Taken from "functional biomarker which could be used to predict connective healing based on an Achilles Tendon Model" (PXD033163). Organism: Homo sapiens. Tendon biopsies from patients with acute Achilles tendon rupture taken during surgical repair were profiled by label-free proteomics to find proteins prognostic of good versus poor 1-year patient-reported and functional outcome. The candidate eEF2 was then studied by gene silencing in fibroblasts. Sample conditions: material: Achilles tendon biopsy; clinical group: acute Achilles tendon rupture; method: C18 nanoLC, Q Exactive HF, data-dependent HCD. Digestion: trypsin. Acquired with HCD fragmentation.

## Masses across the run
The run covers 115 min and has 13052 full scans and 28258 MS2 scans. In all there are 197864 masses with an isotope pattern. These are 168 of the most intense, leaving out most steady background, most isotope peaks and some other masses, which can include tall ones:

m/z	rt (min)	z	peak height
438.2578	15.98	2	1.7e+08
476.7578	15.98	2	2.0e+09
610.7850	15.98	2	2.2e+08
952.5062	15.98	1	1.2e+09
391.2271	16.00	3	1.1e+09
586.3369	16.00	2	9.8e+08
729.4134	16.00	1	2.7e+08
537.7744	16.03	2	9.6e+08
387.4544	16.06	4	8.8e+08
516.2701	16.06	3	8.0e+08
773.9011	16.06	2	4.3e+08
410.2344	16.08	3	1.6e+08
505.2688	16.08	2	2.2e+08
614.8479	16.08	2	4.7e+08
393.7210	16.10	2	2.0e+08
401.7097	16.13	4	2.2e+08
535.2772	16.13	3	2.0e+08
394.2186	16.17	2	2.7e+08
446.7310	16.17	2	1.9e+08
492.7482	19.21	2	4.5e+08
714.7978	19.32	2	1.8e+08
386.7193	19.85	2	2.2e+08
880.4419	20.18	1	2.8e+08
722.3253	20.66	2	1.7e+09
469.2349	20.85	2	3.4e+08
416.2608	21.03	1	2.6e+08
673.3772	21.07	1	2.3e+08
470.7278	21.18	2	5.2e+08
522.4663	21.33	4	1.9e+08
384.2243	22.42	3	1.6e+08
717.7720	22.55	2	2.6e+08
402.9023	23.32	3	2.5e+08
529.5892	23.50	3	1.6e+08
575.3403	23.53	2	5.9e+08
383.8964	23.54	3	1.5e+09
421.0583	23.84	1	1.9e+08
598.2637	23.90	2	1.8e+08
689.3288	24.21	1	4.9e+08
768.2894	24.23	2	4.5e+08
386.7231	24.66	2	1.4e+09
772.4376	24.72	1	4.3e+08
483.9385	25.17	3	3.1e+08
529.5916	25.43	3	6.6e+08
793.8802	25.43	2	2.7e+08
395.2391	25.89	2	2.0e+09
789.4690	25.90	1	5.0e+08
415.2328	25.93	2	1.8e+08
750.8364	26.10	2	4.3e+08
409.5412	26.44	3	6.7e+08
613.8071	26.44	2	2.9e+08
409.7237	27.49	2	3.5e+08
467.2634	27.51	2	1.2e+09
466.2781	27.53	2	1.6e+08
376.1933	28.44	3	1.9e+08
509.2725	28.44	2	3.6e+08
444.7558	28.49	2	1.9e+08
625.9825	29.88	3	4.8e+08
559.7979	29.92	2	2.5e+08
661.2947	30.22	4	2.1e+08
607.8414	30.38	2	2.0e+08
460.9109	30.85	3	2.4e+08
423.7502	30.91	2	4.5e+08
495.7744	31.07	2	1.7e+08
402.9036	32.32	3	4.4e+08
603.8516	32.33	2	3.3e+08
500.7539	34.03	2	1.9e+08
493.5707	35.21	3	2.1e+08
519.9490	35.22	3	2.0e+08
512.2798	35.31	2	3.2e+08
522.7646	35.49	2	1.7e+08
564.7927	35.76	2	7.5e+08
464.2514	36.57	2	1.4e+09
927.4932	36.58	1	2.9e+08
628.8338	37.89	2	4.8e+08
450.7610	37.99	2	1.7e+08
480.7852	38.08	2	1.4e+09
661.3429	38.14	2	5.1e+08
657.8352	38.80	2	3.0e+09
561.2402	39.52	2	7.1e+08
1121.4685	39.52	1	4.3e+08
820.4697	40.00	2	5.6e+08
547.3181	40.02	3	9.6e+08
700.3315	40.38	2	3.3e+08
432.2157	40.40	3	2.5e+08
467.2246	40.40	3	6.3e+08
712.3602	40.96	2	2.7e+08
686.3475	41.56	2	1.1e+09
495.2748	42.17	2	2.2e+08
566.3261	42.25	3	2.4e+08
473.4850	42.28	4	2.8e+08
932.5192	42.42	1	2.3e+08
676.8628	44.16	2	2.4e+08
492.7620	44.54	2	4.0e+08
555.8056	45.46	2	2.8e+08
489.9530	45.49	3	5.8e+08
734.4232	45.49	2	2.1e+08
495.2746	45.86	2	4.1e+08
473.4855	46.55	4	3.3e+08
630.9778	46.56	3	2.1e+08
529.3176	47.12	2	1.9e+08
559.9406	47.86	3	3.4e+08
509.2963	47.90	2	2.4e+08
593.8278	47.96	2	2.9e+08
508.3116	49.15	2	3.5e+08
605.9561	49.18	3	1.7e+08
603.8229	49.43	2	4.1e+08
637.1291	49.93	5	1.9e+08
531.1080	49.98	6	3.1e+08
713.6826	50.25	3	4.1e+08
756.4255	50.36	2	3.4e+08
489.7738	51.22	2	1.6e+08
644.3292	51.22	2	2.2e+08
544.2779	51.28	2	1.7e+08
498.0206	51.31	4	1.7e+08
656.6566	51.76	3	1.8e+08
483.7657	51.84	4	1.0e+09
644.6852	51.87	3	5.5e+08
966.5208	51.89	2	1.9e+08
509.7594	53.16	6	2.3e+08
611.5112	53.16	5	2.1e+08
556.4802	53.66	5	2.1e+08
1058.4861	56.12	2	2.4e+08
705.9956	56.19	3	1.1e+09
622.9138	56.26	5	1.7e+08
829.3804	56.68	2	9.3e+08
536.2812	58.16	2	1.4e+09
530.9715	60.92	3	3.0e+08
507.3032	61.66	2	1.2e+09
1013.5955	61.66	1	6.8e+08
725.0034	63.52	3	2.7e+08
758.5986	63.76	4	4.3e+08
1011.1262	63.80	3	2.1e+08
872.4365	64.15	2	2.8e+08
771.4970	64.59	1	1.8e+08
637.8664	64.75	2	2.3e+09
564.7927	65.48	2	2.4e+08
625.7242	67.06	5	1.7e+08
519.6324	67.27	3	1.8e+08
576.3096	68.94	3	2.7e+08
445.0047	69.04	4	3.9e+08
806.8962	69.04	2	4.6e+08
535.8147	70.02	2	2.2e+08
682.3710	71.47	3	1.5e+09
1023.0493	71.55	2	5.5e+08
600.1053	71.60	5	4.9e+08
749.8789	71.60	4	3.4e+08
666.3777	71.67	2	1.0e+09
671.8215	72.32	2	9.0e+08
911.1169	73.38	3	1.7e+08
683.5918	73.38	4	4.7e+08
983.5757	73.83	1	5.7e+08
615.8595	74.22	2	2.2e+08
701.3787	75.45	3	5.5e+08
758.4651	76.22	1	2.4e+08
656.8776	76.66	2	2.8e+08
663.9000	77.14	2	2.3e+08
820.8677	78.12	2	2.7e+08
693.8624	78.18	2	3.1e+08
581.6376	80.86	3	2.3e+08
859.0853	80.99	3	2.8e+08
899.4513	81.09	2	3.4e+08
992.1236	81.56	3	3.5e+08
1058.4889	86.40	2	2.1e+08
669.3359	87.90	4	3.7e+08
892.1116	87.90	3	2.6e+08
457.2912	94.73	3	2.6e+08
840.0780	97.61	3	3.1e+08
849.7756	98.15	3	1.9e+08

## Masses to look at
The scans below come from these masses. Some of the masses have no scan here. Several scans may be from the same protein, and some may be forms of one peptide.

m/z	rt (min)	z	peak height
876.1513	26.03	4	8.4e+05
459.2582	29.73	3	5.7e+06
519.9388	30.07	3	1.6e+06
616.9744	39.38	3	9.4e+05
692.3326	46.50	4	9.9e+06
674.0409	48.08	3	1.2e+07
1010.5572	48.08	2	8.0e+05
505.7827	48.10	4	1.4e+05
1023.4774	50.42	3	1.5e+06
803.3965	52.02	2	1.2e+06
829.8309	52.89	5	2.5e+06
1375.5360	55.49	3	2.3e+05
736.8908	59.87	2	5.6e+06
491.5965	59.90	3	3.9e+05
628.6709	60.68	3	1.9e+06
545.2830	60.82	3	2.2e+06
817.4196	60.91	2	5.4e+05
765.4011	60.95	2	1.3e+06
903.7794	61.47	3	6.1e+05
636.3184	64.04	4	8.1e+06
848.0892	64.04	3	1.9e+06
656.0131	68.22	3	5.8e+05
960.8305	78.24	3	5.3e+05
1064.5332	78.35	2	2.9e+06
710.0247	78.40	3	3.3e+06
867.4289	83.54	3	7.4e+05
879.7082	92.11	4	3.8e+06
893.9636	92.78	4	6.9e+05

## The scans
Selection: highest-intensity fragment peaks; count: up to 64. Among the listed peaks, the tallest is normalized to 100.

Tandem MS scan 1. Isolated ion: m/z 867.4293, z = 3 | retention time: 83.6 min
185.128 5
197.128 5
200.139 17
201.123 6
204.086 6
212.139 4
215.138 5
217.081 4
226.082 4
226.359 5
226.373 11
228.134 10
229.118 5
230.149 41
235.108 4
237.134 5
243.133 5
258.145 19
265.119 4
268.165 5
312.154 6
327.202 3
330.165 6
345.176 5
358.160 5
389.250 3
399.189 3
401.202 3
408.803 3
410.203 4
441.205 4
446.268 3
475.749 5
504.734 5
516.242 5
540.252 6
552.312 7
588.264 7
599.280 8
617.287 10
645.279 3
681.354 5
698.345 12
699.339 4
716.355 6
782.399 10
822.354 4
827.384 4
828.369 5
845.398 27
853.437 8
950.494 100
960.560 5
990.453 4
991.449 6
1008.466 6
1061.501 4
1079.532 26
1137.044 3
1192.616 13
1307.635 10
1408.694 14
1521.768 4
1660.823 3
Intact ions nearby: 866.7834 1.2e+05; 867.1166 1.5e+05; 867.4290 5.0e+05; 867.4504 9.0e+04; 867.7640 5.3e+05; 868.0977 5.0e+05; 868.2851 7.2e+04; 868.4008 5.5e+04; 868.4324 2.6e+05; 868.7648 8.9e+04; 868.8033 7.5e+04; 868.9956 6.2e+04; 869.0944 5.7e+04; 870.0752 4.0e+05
Top candidate: [+57.0215]-TVSGNTVEYALTDLEPATEYTLR
Match probability: 50%
Not ruled out: other (confidence 50%)
Source protein: Tenascin (TNC, P24821), if the peptide is right
Peaks accounted for: 950.494 -> y(8), 230.149 -> a(2), 845.398 -> b(8), 1079.532 -> y(9), 258.145 -> b(2), 1408.694 -> y(12), 1192.616 -> y(10), 698.345 -> b(7)-H2O, 617.287 -> b(6), 1307.635 -> y(11), 782.399 -> y(6), 853.437 -> y(7), 599.280 -> b(6)-H2O, 552.312 -> y(4), 1008.466 -> b(9), 201.123 -> int. TV, 330.165 -> int. TVE, 716.355 -> b(7), 312.154 -> int. TVE-H2O, 185.128 -> int. AL, 828.369 -> b(8)-NH3, 681.354 -> y(5), 243.133 -> int. LE, 215.138 -> int. LT, 358.160 -> int. DLE, 229.118 -> int. VE, 197.128 -> int. LT-H2O, 475.749 -> y(8)^2, 516.242 -> b(5), 345.176 -> b(3), 990.453 -> b(9)-H2O, 235.108 -> int. YA, 265.119 -> int. YT, 827.384 -> b(8)-H2O, 217.081 -> int. TD, 399.189 -> int. EPAT, 401.202 -> int. ALTD, 389.250 -> y(3)

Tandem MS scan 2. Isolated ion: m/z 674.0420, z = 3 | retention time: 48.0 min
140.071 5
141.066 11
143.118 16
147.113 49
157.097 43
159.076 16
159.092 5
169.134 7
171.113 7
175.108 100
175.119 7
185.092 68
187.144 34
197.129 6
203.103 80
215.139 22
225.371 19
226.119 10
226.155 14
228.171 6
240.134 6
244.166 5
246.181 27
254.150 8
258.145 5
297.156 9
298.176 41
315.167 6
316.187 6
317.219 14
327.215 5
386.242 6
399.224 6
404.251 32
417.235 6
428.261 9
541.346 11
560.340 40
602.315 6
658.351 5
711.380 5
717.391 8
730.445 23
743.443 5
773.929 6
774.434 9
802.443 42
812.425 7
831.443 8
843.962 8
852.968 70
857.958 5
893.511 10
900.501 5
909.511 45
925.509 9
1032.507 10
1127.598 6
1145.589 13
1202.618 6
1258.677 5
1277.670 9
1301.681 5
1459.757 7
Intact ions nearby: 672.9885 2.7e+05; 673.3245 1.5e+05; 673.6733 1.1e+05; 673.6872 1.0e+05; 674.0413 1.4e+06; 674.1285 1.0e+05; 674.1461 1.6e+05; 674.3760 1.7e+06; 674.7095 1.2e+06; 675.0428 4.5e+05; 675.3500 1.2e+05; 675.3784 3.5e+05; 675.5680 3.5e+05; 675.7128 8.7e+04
Top candidate: TTLTGLRPGTEYGIGVSAVK
Match probability: 99%
Not ruled out: nothing close
Source protein: Tenascin (TNC, P24821)
Peaks accounted for: 175.108 -> a(2), 203.103 -> b(2), 852.968 -> y(17)^2, 185.092 -> b(2)-H2O, 147.113 -> y(1), 909.511 -> y(18)^2, 157.097 -> int. GV, 802.443 -> y(16)^2, 298.176 -> b(3)-H2O, 560.340 -> y(6), 187.144 -> int. TL-CO, 404.251 -> y(4), 246.181 -> y(2), 730.445 -> y(8), 215.139 -> int. TL, 143.118 -> int. GL-CO, 159.076 -> int. TG, 317.219 -> y(3), 141.066 -> int. TG-H2O, 893.511 -> y(9), 428.261 -> int. TGLR, 1277.670 -> y(13), 774.434 -> y(15)^2 13C, 843.962 -> y(17)-H2O^2, 717.391 -> y(14)^2, 171.113 -> int. GL, 315.167 -> int. GVSA, 197.129 -> int. TL-H2O, 1127.598 -> b(11), 316.187 -> b(3), 417.235 -> b(4), 228.171 -> y(2)-H2O, 386.242 -> y(4)-H2O, 399.224 -> b(4)-H2O, 240.134 -> int. VSA-H2O, 773.929 -> y(15)^2, 743.443 -> b(7), 258.145 -> int. VSA, 900.501 -> y(18)-H2O^2, 327.215 -> int. GLR

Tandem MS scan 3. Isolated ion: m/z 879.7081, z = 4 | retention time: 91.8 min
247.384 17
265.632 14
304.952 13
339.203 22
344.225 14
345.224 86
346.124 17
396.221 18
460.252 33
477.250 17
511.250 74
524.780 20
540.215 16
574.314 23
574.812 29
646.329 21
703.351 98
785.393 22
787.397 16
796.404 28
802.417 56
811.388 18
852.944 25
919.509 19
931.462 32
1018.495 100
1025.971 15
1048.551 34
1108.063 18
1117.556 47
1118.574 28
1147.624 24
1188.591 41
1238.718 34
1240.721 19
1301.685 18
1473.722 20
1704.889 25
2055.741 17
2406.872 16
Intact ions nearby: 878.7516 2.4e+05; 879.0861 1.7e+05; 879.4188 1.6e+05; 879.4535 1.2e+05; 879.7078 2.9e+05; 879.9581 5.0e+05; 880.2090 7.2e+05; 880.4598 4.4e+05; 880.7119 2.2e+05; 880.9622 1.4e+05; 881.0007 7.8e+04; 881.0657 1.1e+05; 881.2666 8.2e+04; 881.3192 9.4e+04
Top candidate: GHSTRPLAVEVVTEDLPQLGDLAVSEVGWDGLR
Match probability: 99%
Not ruled out: nothing close
Source protein: Tenascin (TNC, P24821)
Peaks accounted for: 1018.495 -> y(9), 703.351 -> y(6), 345.224 -> y(3), 511.250 -> int. PQLGD, 802.417 -> y(7), 1117.556 -> y(10), 1188.591 -> y(11), 1048.551 -> b(10), 460.252 -> y(4), 931.462 -> y(8), 574.812 -> b(11)^2 13C, 796.404 -> b(15)^2, 1704.889 -> b(16), 852.944 -> b(16)^2, 1147.624 -> b(11), 574.314 -> b(11)^2, 339.203 -> int. LPQ, 785.393 -> y(7)-NH3, 646.329 -> y(5), 1473.722 -> y(14), 524.780 -> b(10)^2, 919.509 -> b(9), 1108.063 -> b(21)^2, 396.221 -> int. PQLG, 1301.685 -> y(12), 346.124 -> int. TED, 787.397 -> b(15)-H2O^2

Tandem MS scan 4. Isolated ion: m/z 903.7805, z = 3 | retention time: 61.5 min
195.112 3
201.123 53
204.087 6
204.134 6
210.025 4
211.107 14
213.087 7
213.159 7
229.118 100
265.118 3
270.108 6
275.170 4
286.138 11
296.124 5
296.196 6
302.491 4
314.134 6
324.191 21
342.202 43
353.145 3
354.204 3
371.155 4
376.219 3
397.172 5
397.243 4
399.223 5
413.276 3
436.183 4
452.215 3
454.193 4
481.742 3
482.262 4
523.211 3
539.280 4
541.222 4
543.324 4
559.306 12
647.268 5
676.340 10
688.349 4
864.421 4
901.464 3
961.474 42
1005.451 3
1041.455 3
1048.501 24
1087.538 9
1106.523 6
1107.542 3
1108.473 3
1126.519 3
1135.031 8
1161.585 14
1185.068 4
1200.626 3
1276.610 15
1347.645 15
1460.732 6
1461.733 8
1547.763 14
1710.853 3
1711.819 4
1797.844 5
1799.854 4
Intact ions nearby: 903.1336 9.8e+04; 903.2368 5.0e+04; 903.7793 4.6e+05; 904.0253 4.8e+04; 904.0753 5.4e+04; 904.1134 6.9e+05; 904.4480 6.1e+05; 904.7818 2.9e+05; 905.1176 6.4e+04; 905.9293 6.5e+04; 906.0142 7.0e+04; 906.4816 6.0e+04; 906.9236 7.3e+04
Top candidate: unknown

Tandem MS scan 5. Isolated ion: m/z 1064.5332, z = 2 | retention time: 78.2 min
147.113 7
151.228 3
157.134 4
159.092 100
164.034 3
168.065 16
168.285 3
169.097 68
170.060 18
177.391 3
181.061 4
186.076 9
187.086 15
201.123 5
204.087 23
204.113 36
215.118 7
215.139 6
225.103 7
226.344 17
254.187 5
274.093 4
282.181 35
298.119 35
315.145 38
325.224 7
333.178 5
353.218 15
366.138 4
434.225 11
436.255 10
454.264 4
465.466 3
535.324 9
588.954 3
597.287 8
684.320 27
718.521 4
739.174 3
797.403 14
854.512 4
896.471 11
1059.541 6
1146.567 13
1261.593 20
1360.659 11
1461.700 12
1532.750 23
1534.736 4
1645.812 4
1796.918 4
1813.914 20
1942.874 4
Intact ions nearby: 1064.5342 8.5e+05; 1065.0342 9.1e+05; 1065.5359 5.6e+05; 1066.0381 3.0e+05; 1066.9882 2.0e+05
Top candidate: WQPAIATVDSYVISYTGEK
Match probability: 99%
Not ruled out: nothing close
Source protein: Tenascin (TNC, P24821)
Peaks accounted for: 159.092 -> imm W, 169.097 -> int. PA, 315.145 -> b(2), 298.119 -> b(2)-NH3, 282.181 -> int. PAI, 684.320 -> y(6), 1532.750 -> y(14), 1261.593 -> y(11), 1813.914 -> y(17), 353.218 -> int. PAIA, 797.403 -> y(7), 1146.567 -> y(10), 1461.700 -> y(13), 896.471 -> y(8), 1360.659 -> y(12), 434.225 -> y(4), 597.287 -> y(5), 147.113 -> y(1), 1059.541 -> y(9), 201.123 -> int. TV, 333.178 -> y(3), 454.264 -> int. PAIAT

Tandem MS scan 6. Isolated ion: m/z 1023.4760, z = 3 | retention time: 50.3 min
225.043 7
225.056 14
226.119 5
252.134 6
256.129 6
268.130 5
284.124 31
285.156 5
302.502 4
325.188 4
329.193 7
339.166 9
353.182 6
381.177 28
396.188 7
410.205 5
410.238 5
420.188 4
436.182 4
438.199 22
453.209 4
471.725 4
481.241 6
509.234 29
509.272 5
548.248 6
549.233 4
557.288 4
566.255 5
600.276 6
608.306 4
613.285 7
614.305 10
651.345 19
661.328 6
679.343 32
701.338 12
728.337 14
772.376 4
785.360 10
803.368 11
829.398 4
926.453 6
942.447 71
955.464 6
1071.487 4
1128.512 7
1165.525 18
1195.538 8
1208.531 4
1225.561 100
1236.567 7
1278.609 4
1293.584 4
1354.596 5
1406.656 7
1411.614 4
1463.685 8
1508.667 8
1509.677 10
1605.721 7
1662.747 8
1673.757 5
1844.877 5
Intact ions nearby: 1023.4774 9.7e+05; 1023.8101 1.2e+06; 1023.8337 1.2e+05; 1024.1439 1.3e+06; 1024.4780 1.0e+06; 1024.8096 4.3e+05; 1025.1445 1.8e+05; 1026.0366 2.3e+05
Top candidate: GLP[+15.9949]GPP[+15.9949]GAP[+15.9949]GPQGFQGPPGEPGEP[+15.9949]GASGPMGPR
Match probability: 40%
Not ruled out: GLPGP[+15.9949]P[+15.9949]GAP[+15.9949]GPQGFQGPPGEPGEP[+15.9949]GASGPMGPR (confidence 25%); other (confidence 35%)
Localization is not certain.
Source protein: Collagen alpha-1(I) chain (COL1A1, P02452), if the peptide is right
Peaks accounted for (top candidate): 1225.561 -> y(13), 942.447 -> y(10), 679.343 -> b(8), 284.124 -> int. PGE, 509.234 -> int. P[+15.9949]GPP[+15.9949]GA, 381.177 -> int. P[+15.9949]GPP[+15.9949], 438.199 -> int. P[+15.9949]GPP[+15.9949]G, 651.345 -> a(8), 701.338 -> y(7), 803.368 -> y(17)^2, 614.305 -> y(6), 1509.677 -> y(16) 13C, 339.166 -> int. PP[+15.9949]GA, 1463.685 -> b(16), 1508.667 -> y(16), 1662.747 -> y(18), 1195.538 -> y(25)^2, 613.285 -> y(13)^2, 396.188 -> int. P[+15.9949]GPQ, 1406.656 -> b(15), 1605.721 -> y(17), 329.193 -> y(3), 1128.512 -> y(12), 600.276 -> int. P[+15.9949]GPQGF, 661.328 -> b(8)-H2O, 252.134 -> int. GPP, 1354.596 -> y(14), 268.130 -> int. P[+15.9949]GP, 226.119 -> int. PQ, 471.725 -> y(10)^2, 453.209 -> int. P[+15.9949]GPQG, 1278.609 -> b(14), 1411.614 -> y(15), 829.398 -> y(9), 1071.487 -> y(11), 608.306 -> b(7), 557.288 -> y(5), 1208.531 -> y(13)-NH3, 772.376 -> y(8)

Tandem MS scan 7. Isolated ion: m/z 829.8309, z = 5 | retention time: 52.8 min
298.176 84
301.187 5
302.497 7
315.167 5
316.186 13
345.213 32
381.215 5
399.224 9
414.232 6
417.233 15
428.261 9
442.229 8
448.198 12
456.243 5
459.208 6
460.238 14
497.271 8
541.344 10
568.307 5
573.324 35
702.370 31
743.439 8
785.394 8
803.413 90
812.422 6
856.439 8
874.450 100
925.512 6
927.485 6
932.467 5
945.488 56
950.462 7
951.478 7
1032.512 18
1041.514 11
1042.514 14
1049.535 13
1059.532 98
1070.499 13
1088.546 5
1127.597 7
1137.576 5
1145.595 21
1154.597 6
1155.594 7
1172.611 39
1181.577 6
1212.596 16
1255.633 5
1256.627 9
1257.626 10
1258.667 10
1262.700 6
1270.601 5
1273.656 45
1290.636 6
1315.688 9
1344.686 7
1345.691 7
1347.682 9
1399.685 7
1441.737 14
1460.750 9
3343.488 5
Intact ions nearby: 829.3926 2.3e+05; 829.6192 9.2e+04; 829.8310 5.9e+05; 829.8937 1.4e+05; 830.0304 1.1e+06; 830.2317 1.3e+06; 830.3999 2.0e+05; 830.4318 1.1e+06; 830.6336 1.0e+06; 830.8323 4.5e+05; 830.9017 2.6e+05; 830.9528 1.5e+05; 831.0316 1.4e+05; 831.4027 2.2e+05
Relative to scan 2, the neutral mass is about 2125.01 Da heavier. Recurring here: scan 2's b(3), b(4), b(7) and b(11).
Top candidate: TTLTGLRPGTEYGIGVSAVKEDKESNPATINAATELDTPK
Match probability: 90%
Not ruled out: nothing close
Source protein: Tenascin (TNC, P24821)
Peaks accounted for: 874.450 -> y(8), 1059.532 -> y(10), 803.413 -> y(7), 298.176 -> b(3)-H2O, 945.488 -> y(9), 1273.656 -> y(12), 1172.611 -> y(11), 573.324 -> y(5), 345.213 -> y(3), 702.370 -> y(6), 1212.596 -> y(23)-H2O^2, 417.233 -> b(4), 1042.514 -> y(10)-NH3, 1441.737 -> y(14), 460.238 -> y(4), 316.186 -> b(3), 1041.514 -> y(10)-H2O, 1257.626 -> y(12)-NH3 13C, 428.261 -> int. TGLR, 1256.627 -> y(12)-NH3, 1347.682 -> b(13), 399.224 -> b(4)-H2O, 1460.750 -> b(14), 442.229 -> y(4)-H2O, 856.439 -> y(8)-H2O, 743.439 -> b(7), 785.394 -> y(7)-H2O, 497.271 -> int. PATIN, 1155.594 -> y(11)-NH3, 1345.691 -> y(13) 13C, 1127.597 -> b(11), 1344.686 -> y(13), 1154.597 -> y(11)-H2O, 459.208 -> int. TELD, 927.485 -> y(9)-H2O, 315.167 -> int. GVSA, 1255.633 -> y(12)-H2O, 568.307 -> int. PATINA, 456.243 -> b(5)-H2O

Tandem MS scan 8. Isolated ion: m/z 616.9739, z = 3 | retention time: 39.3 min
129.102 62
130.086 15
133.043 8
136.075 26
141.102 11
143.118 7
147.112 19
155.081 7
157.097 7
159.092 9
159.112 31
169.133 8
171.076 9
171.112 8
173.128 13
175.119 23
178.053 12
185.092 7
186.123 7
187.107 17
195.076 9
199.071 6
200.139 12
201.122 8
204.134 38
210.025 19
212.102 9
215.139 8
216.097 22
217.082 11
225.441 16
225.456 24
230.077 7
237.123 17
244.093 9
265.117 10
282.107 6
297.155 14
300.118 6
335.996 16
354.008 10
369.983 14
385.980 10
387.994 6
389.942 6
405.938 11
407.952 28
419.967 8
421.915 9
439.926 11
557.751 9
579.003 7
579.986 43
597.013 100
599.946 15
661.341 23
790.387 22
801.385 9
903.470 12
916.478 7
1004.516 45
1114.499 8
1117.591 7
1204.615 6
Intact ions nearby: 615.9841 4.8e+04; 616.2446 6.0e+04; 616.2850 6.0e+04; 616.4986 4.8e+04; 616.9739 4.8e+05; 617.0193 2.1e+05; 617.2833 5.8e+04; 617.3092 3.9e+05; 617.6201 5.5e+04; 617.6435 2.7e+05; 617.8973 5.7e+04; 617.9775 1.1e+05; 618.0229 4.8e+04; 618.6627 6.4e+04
Top candidate: VSQTDNSITLEWRN[+0.9840]GK
Match probability: 99%
Not ruled out: nothing close
Source protein: Tenascin (TNC, P24821)
Peaks accounted for: 129.102 -> y(1)-H2O, 1004.516 -> y(8), 204.134 -> y(2), 159.112 -> a(2), 661.341 -> y(5), 790.387 -> y(6), 147.112 -> y(1), 187.107 -> b(2), 130.086 -> y(1)-NH3, 297.155 -> b(3)-H2O, 903.470 -> y(7), 159.092 -> imm W, 186.123 -> y(2)-H2O, 1117.591 -> y(9)

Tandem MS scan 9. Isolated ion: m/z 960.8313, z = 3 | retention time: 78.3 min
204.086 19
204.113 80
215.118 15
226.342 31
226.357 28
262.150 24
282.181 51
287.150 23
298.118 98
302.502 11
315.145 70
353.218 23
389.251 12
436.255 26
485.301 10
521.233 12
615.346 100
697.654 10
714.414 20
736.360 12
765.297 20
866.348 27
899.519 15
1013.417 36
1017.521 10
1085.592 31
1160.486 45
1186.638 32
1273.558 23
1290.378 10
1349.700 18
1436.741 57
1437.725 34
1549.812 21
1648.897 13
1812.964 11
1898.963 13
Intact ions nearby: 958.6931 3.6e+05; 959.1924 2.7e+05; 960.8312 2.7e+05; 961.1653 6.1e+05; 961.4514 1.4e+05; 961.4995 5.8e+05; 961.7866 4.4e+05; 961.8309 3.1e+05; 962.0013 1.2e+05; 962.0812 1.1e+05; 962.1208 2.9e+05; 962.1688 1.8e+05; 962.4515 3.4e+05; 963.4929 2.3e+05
Compared with scan 5, this peptide measures about 752.42 Da heavier. Shared peaks include scan 5's b(2). Shifted by that mass: that scan's y(1) to 899.519 (y(7) here), y(3) to 1085.592 (y(9) here), y(4) to 1186.638 (y(10) here), y(5) to 1349.700 (y(11) here), y(6) to 1436.741 (y(12) here).
Top candidate: WQPAIATVDSYVISYTGEK[+57.0215]VPEITR
Match probability: 70%
Not ruled out: other (confidence 30%)
Source protein: Tenascin (TNC, P24821), if the peptide is right
Peaks accounted for: 615.346 -> y(5), 298.118 -> b(2)-NH3, 315.145 -> b(2), 1436.741 -> y(12), 282.181 -> int. PAI, 1186.638 -> y(10), 1085.592 -> y(9), 353.218 -> int. PAIA, 287.150 -> a(2), 1549.812 -> y(13), 714.414 -> y(6), 1349.700 -> y(11), 899.519 -> y(7), 1898.963 -> y(16), 1648.897 -> y(14), 389.251 -> y(3)

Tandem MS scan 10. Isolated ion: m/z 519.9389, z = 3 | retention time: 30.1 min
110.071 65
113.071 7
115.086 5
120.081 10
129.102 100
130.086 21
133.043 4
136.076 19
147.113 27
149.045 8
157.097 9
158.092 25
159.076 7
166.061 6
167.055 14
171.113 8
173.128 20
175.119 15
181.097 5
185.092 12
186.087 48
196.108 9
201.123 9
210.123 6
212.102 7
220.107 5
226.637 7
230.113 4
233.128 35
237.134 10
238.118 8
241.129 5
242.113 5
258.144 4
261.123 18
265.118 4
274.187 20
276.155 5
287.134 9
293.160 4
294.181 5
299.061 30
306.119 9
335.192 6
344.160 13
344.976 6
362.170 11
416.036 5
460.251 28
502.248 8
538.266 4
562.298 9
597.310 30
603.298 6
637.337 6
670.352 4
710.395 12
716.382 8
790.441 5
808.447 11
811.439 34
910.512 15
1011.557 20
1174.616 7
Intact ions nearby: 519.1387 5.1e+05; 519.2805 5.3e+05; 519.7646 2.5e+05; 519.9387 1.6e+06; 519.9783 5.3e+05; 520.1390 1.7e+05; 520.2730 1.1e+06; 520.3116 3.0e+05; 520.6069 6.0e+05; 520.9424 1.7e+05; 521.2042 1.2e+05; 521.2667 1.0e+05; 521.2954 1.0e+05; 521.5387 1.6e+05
Top candidate: [+57.0215]-AGTPYTVTLHGEVR
Match probability: 70%
Not ruled out: other (confidence 30%)
Source protein: Tenascin (TNC, P24821), if the peptide is right
Peaks accounted for: 110.071 -> imm H, 186.087 -> b(2), 811.439 -> y(7), 597.310 -> y(5), 460.251 -> y(4), 158.092 -> a(2), 274.187 -> y(2), 1011.557 -> y(9), 136.076 -> imm Y, 910.512 -> y(8), 175.119 -> y(1), 344.160 -> int. TPY-H2O, 710.395 -> y(6), 362.170 -> int. TPY, 287.134 -> b(3), 1174.616 -> y(10)

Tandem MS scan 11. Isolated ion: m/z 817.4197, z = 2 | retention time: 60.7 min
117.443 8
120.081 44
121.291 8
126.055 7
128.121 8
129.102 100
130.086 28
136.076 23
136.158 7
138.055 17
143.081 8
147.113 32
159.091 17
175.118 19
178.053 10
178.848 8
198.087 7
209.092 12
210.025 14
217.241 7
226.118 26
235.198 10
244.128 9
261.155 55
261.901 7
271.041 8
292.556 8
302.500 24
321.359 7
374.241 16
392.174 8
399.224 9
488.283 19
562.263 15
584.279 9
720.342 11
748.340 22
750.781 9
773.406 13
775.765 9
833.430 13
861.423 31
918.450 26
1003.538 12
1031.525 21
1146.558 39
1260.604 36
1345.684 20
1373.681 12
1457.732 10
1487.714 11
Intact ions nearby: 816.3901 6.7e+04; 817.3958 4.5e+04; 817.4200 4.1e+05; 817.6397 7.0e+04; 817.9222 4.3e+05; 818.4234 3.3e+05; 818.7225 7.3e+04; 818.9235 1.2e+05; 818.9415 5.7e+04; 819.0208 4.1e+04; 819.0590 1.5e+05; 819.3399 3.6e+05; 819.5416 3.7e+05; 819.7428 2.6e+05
Top candidate: REEFWLGLDNLNK
Match probability: 99%
Not ruled out: nothing close
Source protein: Tenascin (TNC, P24821)
Peaks accounted for: 129.102 -> y(1)-H2O, 261.155 -> y(2), 120.081 -> imm F, 1146.558 -> b(9), 1260.604 -> b(10), 147.113 -> y(1), 861.423 -> b(6), 130.086 -> y(1)-NH3, 918.450 -> b(7), 748.340 -> b(5), 1031.525 -> b(8), 1345.684 -> a(11), 488.283 -> y(4), 159.091 -> imm W, 374.241 -> y(3), 562.263 -> b(4), 833.430 -> a(6), 773.406 -> y(7), 1003.538 -> a(8), 1373.681 -> b(11), 1487.714 -> b(12), 720.342 -> a(5), 399.224 -> int. LGLD, 244.128 -> y(2)-NH3

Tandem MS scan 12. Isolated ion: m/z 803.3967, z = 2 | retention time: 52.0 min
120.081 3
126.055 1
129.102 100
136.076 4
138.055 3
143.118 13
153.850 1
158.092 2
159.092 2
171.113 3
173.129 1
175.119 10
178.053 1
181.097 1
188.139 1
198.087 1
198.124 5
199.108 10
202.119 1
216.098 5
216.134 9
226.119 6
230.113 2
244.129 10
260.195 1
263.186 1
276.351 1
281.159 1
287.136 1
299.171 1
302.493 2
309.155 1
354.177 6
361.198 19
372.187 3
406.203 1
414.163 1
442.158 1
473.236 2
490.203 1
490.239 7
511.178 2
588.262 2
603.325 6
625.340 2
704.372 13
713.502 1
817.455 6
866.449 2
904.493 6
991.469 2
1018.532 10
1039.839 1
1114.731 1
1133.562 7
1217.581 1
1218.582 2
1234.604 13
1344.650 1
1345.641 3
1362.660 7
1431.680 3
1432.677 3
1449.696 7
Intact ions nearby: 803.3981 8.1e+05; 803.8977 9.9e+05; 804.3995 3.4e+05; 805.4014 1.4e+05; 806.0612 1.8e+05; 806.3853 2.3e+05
Top candidate: [+57.0215]-VSQTDNSITLEWR
Match probability: 85%
Not ruled out: other (confidence 15%)
Source protein: Tenascin (TNC, P24821)
Peaks accounted for: 129.102 -> a(1), 361.198 -> y(2), 1234.604 -> y(10), 704.372 -> y(5), 244.129 -> b(2), 1018.532 -> y(8), 175.119 -> y(1), 216.134 -> a(2), 1362.660 -> y(11), 490.239 -> y(3), 1133.562 -> y(9), 1449.696 -> y(12), 354.177 -> b(3)-H2O, 226.119 -> b(2)-H2O, 603.325 -> y(4), 817.455 -> y(6), 904.493 -> y(7), 216.098 -> int. SQ, 1345.641 -> y(11)-NH3, 1432.677 -> y(12)-NH3, 372.187 -> b(3), 1431.680 -> b(12), 158.092 -> y(1)-NH3, 473.236 -> b(4), 588.262 -> b(5), 230.113 -> int. QT, 1218.582 -> y(10)-NH3 13C, 159.092 -> imm W, 1217.581 -> y(10)-NH3, 1344.650 -> y(11)-H2O, 202.119 -> int. QT-CO, 198.087 -> int. SQ-H2O

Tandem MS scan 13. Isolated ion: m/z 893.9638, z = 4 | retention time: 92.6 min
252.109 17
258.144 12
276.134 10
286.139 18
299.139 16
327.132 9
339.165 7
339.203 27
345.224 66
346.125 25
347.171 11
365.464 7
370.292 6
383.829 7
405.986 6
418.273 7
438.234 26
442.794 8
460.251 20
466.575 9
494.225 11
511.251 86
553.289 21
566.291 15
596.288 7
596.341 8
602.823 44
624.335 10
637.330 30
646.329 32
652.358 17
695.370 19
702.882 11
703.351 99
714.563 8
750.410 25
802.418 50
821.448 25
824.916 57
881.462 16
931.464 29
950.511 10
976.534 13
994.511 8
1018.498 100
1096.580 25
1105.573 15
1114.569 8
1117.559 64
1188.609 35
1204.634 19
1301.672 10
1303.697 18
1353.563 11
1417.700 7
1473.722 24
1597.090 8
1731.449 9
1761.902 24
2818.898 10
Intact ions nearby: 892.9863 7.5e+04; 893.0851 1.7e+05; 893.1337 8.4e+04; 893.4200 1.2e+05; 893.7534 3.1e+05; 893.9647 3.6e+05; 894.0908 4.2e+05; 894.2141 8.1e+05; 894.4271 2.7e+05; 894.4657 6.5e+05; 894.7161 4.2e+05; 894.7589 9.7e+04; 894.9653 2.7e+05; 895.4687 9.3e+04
Against scan 3, this peptide measures about 57.02 Da heavier. Shared peaks include scan 3's y(5), y(6), y(7), y(8), y(9), y(10), y(12) and y(14). Moved by the same mass, divided by the ion's charge: that scan's b(9) to 976.534, b(10) to 1105.573, b(10)^2 to 553.289, b(11) to 1204.634, b(11)^2 to 602.823.
Top candidate: [+57.0215]-GHSTRPLAVEVVTEDLPQLGDLAVSEVGWDGLR
Match probability: 50%
Not ruled out: GH[+57.0215]STRPLAVEVVTEDLPQLGDLAVSEVGWDGLR (confidence 20%); other (confidence 30%)
Localization is not certain.
Source protein: Tenascin (TNC, P24821), if the peptide is right
Peaks accounted for (top candidate): 1018.498 -> y(9), 703.351 -> y(6), 511.251 -> int. PQLGD, 345.224 -> y(3), 1117.559 -> y(10), 824.916 -> b(15)^2, 802.418 -> y(7), 602.823 -> b(11)^2, 646.329 -> y(5), 931.464 -> y(8), 339.203 -> int. LPQ, 346.125 -> int. TED, 1761.902 -> b(16), 1473.722 -> y(14), 553.289 -> b(10)^2, 460.251 -> y(4), 1204.634 -> b(11), 1303.697 -> b(12), 286.139 -> int. LGD, 252.109 -> b(2), 652.358 -> b(12)^2, 881.462 -> b(16)^2, 1105.573 -> b(10), 976.534 -> b(9), 258.144 -> int. AVS, 702.882 -> b(13)^2, 347.171 -> b(6)^2, 1301.672 -> y(12), 624.335 -> int. PQLGDL, 596.288 -> b(5)

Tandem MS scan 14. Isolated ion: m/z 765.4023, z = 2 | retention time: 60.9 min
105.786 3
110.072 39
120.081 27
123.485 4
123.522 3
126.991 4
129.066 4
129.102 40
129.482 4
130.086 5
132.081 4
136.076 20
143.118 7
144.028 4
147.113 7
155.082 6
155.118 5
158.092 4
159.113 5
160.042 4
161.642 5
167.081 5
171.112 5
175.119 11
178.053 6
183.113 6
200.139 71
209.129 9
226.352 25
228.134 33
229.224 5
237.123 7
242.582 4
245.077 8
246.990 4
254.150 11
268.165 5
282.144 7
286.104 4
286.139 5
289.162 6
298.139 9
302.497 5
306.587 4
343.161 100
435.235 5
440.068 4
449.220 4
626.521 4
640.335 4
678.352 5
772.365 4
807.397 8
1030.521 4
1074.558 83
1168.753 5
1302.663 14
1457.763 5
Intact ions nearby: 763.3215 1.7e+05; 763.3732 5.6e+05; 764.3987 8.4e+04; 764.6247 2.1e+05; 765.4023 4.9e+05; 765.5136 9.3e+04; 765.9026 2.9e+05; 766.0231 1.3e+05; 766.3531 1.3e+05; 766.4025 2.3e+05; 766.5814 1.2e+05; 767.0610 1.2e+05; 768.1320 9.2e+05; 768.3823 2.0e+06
Top candidate: [+57.0215]-AVDIPGLEAATPYR
Match probability: 80%
Not ruled out: other (confidence 20%)
Source protein: Tenascin (TNC, P24821), if the peptide is right
Peaks accounted for: 343.161 -> b(3), 1074.558 -> y(10), 200.139 -> a(2), 228.134 -> b(2), 136.076 -> imm Y, 1302.663 -> y(12), 175.119 -> y(1), 807.397 -> y(7), 143.118 -> int. GL-CO, 155.082 -> int. PG, 435.235 -> y(3), 678.352 -> y(6), 171.112 -> int. GL, 268.165 -> int. IPG, 158.092 -> y(1)-NH3, 129.066 -> b(1)

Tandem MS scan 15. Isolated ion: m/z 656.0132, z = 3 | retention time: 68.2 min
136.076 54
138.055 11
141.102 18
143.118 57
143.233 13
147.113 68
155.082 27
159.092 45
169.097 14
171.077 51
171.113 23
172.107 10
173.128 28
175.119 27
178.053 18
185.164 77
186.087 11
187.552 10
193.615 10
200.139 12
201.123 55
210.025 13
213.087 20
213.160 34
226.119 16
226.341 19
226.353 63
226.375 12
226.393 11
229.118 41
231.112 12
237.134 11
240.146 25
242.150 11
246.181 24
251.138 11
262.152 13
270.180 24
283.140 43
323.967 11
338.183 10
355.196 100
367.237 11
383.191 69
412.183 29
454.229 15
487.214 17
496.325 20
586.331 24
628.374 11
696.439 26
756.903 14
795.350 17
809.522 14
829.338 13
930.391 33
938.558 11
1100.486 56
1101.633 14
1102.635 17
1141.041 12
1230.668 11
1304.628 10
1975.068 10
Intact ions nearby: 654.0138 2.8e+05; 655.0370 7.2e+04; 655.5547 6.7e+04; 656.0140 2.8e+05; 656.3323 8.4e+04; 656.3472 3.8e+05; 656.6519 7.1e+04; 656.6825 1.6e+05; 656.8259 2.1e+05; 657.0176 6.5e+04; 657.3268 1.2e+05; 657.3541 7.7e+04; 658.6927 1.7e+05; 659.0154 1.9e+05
Top candidate: [-17.0265]-QTGLAPGQEYEISLHIVK
Match probability: 99%
Not ruled out: nothing close
Source protein: Tenascin (TNC, P24821)
Peaks accounted for: 355.196 -> a(4), 383.191 -> b(4), 147.113 -> y(1), 136.076 -> imm Y, 283.140 -> int. PGQ, 412.183 -> int. PGQE, 696.439 -> y(6), 246.181 -> y(2), 496.325 -> y(4), 213.087 -> b(2), 1102.635 -> y(9) 13C, 226.119 -> int. APG, 454.229 -> b(5), 1101.633 -> y(9), 756.903 -> y(13)^2, 809.522 -> y(7), 938.558 -> y(8), 242.150 -> int. GLA, 1230.668 -> y(10), 338.183 -> int. SLH

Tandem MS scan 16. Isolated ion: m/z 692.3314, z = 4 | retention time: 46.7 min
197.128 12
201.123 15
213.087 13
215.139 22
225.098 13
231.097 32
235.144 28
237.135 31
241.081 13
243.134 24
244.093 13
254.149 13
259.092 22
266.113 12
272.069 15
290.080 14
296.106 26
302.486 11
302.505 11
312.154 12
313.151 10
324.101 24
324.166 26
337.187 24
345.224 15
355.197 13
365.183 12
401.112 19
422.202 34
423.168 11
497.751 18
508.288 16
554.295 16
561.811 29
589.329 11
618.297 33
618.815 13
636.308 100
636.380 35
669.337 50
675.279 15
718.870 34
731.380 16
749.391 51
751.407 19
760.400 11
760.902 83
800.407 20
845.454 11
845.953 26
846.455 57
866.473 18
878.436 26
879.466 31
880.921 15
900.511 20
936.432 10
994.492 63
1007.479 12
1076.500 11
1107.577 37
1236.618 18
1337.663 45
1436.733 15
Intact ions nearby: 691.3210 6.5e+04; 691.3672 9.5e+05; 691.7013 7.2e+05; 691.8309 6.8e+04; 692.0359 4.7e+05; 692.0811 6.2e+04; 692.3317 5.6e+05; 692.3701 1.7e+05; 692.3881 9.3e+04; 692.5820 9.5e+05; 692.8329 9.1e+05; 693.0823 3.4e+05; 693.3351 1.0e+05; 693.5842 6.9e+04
Top candidate: VHSPSGALEEC[+57.0215]YVTEIDQDKYAVR
Match probability: 99%
Not ruled out: nothing close
Source protein: Filamin-A (FLNA, P21333)
Peaks accounted for: 636.308 -> b(7), 994.492 -> y(8), 749.391 -> b(8), 669.337 -> y(11)^2, 1337.663 -> y(11), 1107.577 -> y(9), 636.380 -> y(5), 718.870 -> y(12)^2, 618.297 -> b(7)-H2O, 231.097 -> int. TE, 237.135 -> b(2), 879.466 -> y(7), 878.436 -> b(9), 296.106 -> int. C[+57.0215]Y-CO, 324.166 -> b(3), 243.134 -> int. LE, 324.101 -> int. C[+57.0215]Y, 259.092 -> int. EE, 215.139 -> int. LE-CO, 800.407 -> y(13)^2, 751.407 -> y(6), 1236.618 -> y(10), 497.751 -> y(8)^2, 508.288 -> y(4), 731.380 -> b(8)-H2O, 554.295 -> y(9)^2, 201.123 -> int. VT, 272.069 -> int. EC[+57.0215]-H2O, 1436.733 -> y(12), 345.224 -> y(3), 290.080 -> int. EC[+57.0215], 241.081 -> int. EE-H2O, 618.815 -> y(10)^2, 213.087 -> int. TE-H2O, 225.098 -> int. HS, 244.093 -> int. DQ, 1007.479 -> b(10), 423.168 -> int. C[+57.0215]YV, 936.432 -> y(15)-NH3^2, 313.151 -> int. PSGA

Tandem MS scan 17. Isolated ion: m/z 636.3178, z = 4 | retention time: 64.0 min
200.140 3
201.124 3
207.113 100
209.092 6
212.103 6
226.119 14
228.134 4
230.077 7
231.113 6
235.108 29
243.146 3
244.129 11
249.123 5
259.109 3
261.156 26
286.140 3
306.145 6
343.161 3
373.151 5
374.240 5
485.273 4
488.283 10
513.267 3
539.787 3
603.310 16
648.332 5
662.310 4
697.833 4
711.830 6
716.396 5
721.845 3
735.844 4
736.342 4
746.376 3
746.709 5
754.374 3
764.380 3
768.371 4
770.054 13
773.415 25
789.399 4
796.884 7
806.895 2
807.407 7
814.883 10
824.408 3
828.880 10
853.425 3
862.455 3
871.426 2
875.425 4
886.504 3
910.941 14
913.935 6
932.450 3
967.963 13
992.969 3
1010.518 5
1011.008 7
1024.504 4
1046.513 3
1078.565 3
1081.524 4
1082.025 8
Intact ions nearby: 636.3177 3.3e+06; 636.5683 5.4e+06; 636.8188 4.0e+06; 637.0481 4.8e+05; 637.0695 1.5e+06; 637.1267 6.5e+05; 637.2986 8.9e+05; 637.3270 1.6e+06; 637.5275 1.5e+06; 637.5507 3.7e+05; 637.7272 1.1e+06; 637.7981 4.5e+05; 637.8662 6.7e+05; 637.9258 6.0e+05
Against scan 11, the neutral mass is about 908.42 Da heavier. The peaks in common include scan 11's y(2), y(3), y(4) and y(7).
Top candidate: AYAAGFGDRREEFWLGLDNLNK
Match probability: 99%
Not ruled out: nothing close
Source protein: Tenascin (TNC, P24821)
Peaks accounted for: 207.113 -> a(2), 235.108 -> b(2), 261.156 -> y(2), 773.415 -> y(7), 603.310 -> y(5), 770.054 -> y(20)^3, 244.129 -> y(2)-NH3, 488.283 -> y(4), 828.880 -> b(14)^2, 230.077 -> int. DN, 306.145 -> b(3), 913.935 -> b(16)^2, 746.709 -> y(19)^3 13C, 716.396 -> y(6), 374.240 -> y(3), 736.342 -> b(13)^2 13C, 735.844 -> b(13)^2, 228.134 -> int. NL, 662.310 -> b(12)^2, 886.504 -> y(8), 286.140 -> int. GLD, 343.161 -> int. LDN, 243.146 -> y(2)-H2O, 1046.513 -> y(17)-NH3^2, 746.376 -> y(19)^3, 824.408 -> y(21)^3, 200.140 -> int. NL-CO

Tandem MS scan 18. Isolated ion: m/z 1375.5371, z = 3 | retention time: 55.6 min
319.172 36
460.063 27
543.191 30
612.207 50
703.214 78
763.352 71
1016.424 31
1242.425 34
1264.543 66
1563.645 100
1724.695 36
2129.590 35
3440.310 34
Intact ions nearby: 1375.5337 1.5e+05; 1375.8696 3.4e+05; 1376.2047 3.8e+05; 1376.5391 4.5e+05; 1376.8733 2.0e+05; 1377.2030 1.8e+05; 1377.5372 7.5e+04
Top candidate: C[+57.0215]VDGQ[-17.0265]C[+57.0215]IC[+57.0215]HEGFTGLDC[+57.0215]GQHSC[+57.0215]PSDC[+57.0215]NNLGQC[+57.0215]VSGR
Match probability: 35%
Not ruled out: other (confidence 65%)
Source protein: Tenascin (TNC, P24821), if the peptide is right
Peaks accounted for: 1563.645 -> y(14), 703.214 -> b(6), 763.352 -> y(7), 1264.543 -> y(11), 319.172 -> y(3), 1242.425 -> b(10), 543.191 -> b(5)

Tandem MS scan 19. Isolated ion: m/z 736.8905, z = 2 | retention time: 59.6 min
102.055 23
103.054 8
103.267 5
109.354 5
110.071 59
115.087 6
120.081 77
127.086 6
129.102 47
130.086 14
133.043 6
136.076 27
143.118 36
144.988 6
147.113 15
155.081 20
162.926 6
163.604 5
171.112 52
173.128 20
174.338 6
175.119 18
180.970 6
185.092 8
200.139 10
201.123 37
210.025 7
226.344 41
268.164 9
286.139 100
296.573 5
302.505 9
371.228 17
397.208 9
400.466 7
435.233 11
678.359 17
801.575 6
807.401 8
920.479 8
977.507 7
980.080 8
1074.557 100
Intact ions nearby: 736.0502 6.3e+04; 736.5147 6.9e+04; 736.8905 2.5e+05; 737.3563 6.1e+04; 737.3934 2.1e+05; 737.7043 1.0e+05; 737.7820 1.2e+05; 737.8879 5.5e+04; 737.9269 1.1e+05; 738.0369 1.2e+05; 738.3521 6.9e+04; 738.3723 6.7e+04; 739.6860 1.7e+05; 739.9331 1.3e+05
Top candidate: AVDIPGLEAATPYR
Match probability: 99%
Not ruled out: nothing close
Source protein: Tenascin (TNC, P24821)
Peaks accounted for: 1074.557 -> y(10), 286.139 -> b(3), 171.112 -> b(2), 143.118 -> a(2), 136.076 -> imm Y, 102.055 -> imm E, 155.081 -> int. PG, 175.119 -> y(1), 678.359 -> y(6), 435.233 -> y(3), 268.164 -> int. IPG, 397.208 -> int. PGLE, 920.479 -> y(8), 807.401 -> y(7), 977.507 -> y(9), 127.086 -> int. PG-CO

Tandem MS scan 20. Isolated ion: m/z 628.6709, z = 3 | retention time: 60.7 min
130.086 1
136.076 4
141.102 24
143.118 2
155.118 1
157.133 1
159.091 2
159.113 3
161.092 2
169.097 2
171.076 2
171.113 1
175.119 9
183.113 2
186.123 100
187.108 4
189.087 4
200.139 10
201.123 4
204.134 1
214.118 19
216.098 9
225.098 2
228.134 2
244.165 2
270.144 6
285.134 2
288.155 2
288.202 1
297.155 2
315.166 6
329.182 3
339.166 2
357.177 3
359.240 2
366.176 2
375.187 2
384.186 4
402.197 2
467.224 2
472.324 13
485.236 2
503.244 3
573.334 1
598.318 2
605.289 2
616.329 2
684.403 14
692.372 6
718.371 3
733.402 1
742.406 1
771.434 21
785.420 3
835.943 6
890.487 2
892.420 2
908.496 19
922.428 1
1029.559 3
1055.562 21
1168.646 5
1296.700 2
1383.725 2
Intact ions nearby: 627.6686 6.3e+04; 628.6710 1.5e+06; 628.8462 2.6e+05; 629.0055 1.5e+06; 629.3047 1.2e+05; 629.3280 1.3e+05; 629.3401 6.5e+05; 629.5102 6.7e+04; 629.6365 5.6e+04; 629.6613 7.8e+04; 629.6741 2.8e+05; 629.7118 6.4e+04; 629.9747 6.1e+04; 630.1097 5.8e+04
Top candidate: [+57.0215]-GVTSVSQIFHSPDLAIR
Match probability: 70%
Not ruled out: other (confidence 30%)
Source protein: Plasma protease C1 inhibitor (SERPING1, P05155), if the peptide is right
Peaks accounted for: 186.123 -> a(2), 771.434 -> y(7), 1055.562 -> y(9), 908.496 -> y(8), 214.118 -> b(2), 684.403 -> y(6), 472.324 -> y(4), 216.098 -> int. SQ, 175.119 -> y(1), 270.144 -> int. VTS-H2O, 315.166 -> b(3), 835.943 -> y(15)^2, 692.372 -> y(12)^2, 1168.646 -> y(10), 201.123 -> int. VT, 189.087 -> int. TS, 384.186 -> b(4)-H2O, 187.108 -> int. SV, 159.113 -> int. SV-CO, 329.182 -> int. SQI, 785.420 -> y(14)^2, 169.097 -> int. SV-H2O, 297.155 -> b(3)-H2O, 1383.725 -> y(12), 225.098 -> int. HS, 375.187 -> int. TSVS, 171.076 -> int. TS-H2O, 359.240 -> y(3), 285.134 -> int. FH, 183.113 -> int. VT-H2O, 161.092 -> int. TS-CO, 402.197 -> b(4), 1296.700 -> y(11), 288.155 -> int. VTS, 890.487 -> y(8)-H2O, 288.202 -> y(2)

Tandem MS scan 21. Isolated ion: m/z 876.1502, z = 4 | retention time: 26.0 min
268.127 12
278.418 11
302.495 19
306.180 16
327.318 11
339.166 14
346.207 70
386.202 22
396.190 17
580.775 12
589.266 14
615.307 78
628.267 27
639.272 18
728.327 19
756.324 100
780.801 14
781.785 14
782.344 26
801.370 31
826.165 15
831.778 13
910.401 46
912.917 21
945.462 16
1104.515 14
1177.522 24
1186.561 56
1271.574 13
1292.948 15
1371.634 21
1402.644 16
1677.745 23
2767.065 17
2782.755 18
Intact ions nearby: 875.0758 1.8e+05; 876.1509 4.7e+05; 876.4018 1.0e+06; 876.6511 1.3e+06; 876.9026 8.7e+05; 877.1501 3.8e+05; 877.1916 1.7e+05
Top candidate: unassigned

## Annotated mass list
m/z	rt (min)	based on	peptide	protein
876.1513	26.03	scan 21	not assigned	-
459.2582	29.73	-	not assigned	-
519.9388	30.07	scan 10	[+57.0215]-AGTPYTVTLHGEVR (uncertain)	TNC, if the peptide is right
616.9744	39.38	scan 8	VSQTDNSITLEWRN[+0.9840]GK	TNC
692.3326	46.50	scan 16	VHSPSGALEEC[+57.0215]YVTEIDQDKYAVR	FLNA
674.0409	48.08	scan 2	TTLTGLRPGTEYGIGVSAVK	TNC
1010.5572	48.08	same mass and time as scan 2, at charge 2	TTLTGLRPGTEYGIGVSAVK	TNC
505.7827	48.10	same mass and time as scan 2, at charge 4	TTLTGLRPGTEYGIGVSAVK	TNC
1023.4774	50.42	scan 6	GLP[+15.9949]GPP[+15.9949]GAP[+15.9949]GPQGFQGPPGEPGEP[+15.9949]GASGPMGPR (only a guess)	COL1A1, if the peptide is right
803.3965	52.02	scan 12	[+57.0215]-VSQTDNSITLEWR	TNC
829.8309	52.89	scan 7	TTLTGLRPGTEYGIGVSAVKEDKESNPATINAATELDTPK	TNC
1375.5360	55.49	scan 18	C[+57.0215]VDGQ[-17.0265]C[+57.0215]IC[+57.0215]HEGFTGLDC[+57.0215]GQHSC[+57.0215]PSDC[+57.0215]NNLGQC[+57.0215]VSGR (only a guess)	TNC, if the peptide is right
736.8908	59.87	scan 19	AVDIPGLEAATPYR	TNC
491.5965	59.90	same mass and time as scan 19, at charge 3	AVDIPGLEAATPYR	TNC
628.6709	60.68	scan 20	[+57.0215]-GVTSVSQIFHSPDLAIR (uncertain)	SERPING1, if the peptide is right
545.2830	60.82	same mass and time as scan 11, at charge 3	REEFWLGLDNLNK	TNC
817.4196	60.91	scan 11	REEFWLGLDNLNK	TNC
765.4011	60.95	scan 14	[+57.0215]-AVDIPGLEAATPYR (uncertain)	TNC, if the peptide is right
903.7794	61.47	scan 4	not assigned	-
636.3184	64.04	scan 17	AYAAGFGDRREEFWLGLDNLNK	TNC
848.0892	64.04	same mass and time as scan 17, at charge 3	AYAAGFGDRREEFWLGLDNLNK	TNC
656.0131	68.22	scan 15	[-17.0265]-QTGLAPGQEYEISLHIVK	TNC
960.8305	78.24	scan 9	WQPAIATVDSYVISYTGEK[+57.0215]VPEITR (uncertain)	TNC, if the peptide is right
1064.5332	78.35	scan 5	WQPAIATVDSYVISYTGEK	TNC
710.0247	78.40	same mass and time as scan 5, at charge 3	WQPAIATVDSYVISYTGEK	TNC
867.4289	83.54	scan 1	[+57.0215]-TVSGNTVEYALTDLEPATEYTLR (uncertain)	TNC, if the peptide is right
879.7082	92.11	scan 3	GHSTRPLAVEVVTEDLPQLGDLAVSEVGWDGLR	TNC
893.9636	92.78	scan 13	[+57.0215]-GHSTRPLAVEVVTEDLPQLGDLAVSEVGWDGLR (uncertain)	TNC, if the peptide is right

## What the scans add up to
- Scans 2, 3, 5, 7, 8, 11, 12, 15, 17 and 19: 10 peptides of Tenascin (TNC, P24821). These scans cover residues 770-787, 902-917, 950-989, 1332-1364, 1401-1414, 1819-1837 and 2042-2063 of its 2201 residues. Scans 1, 9, 10, 13, 14 and 18 may belong here too.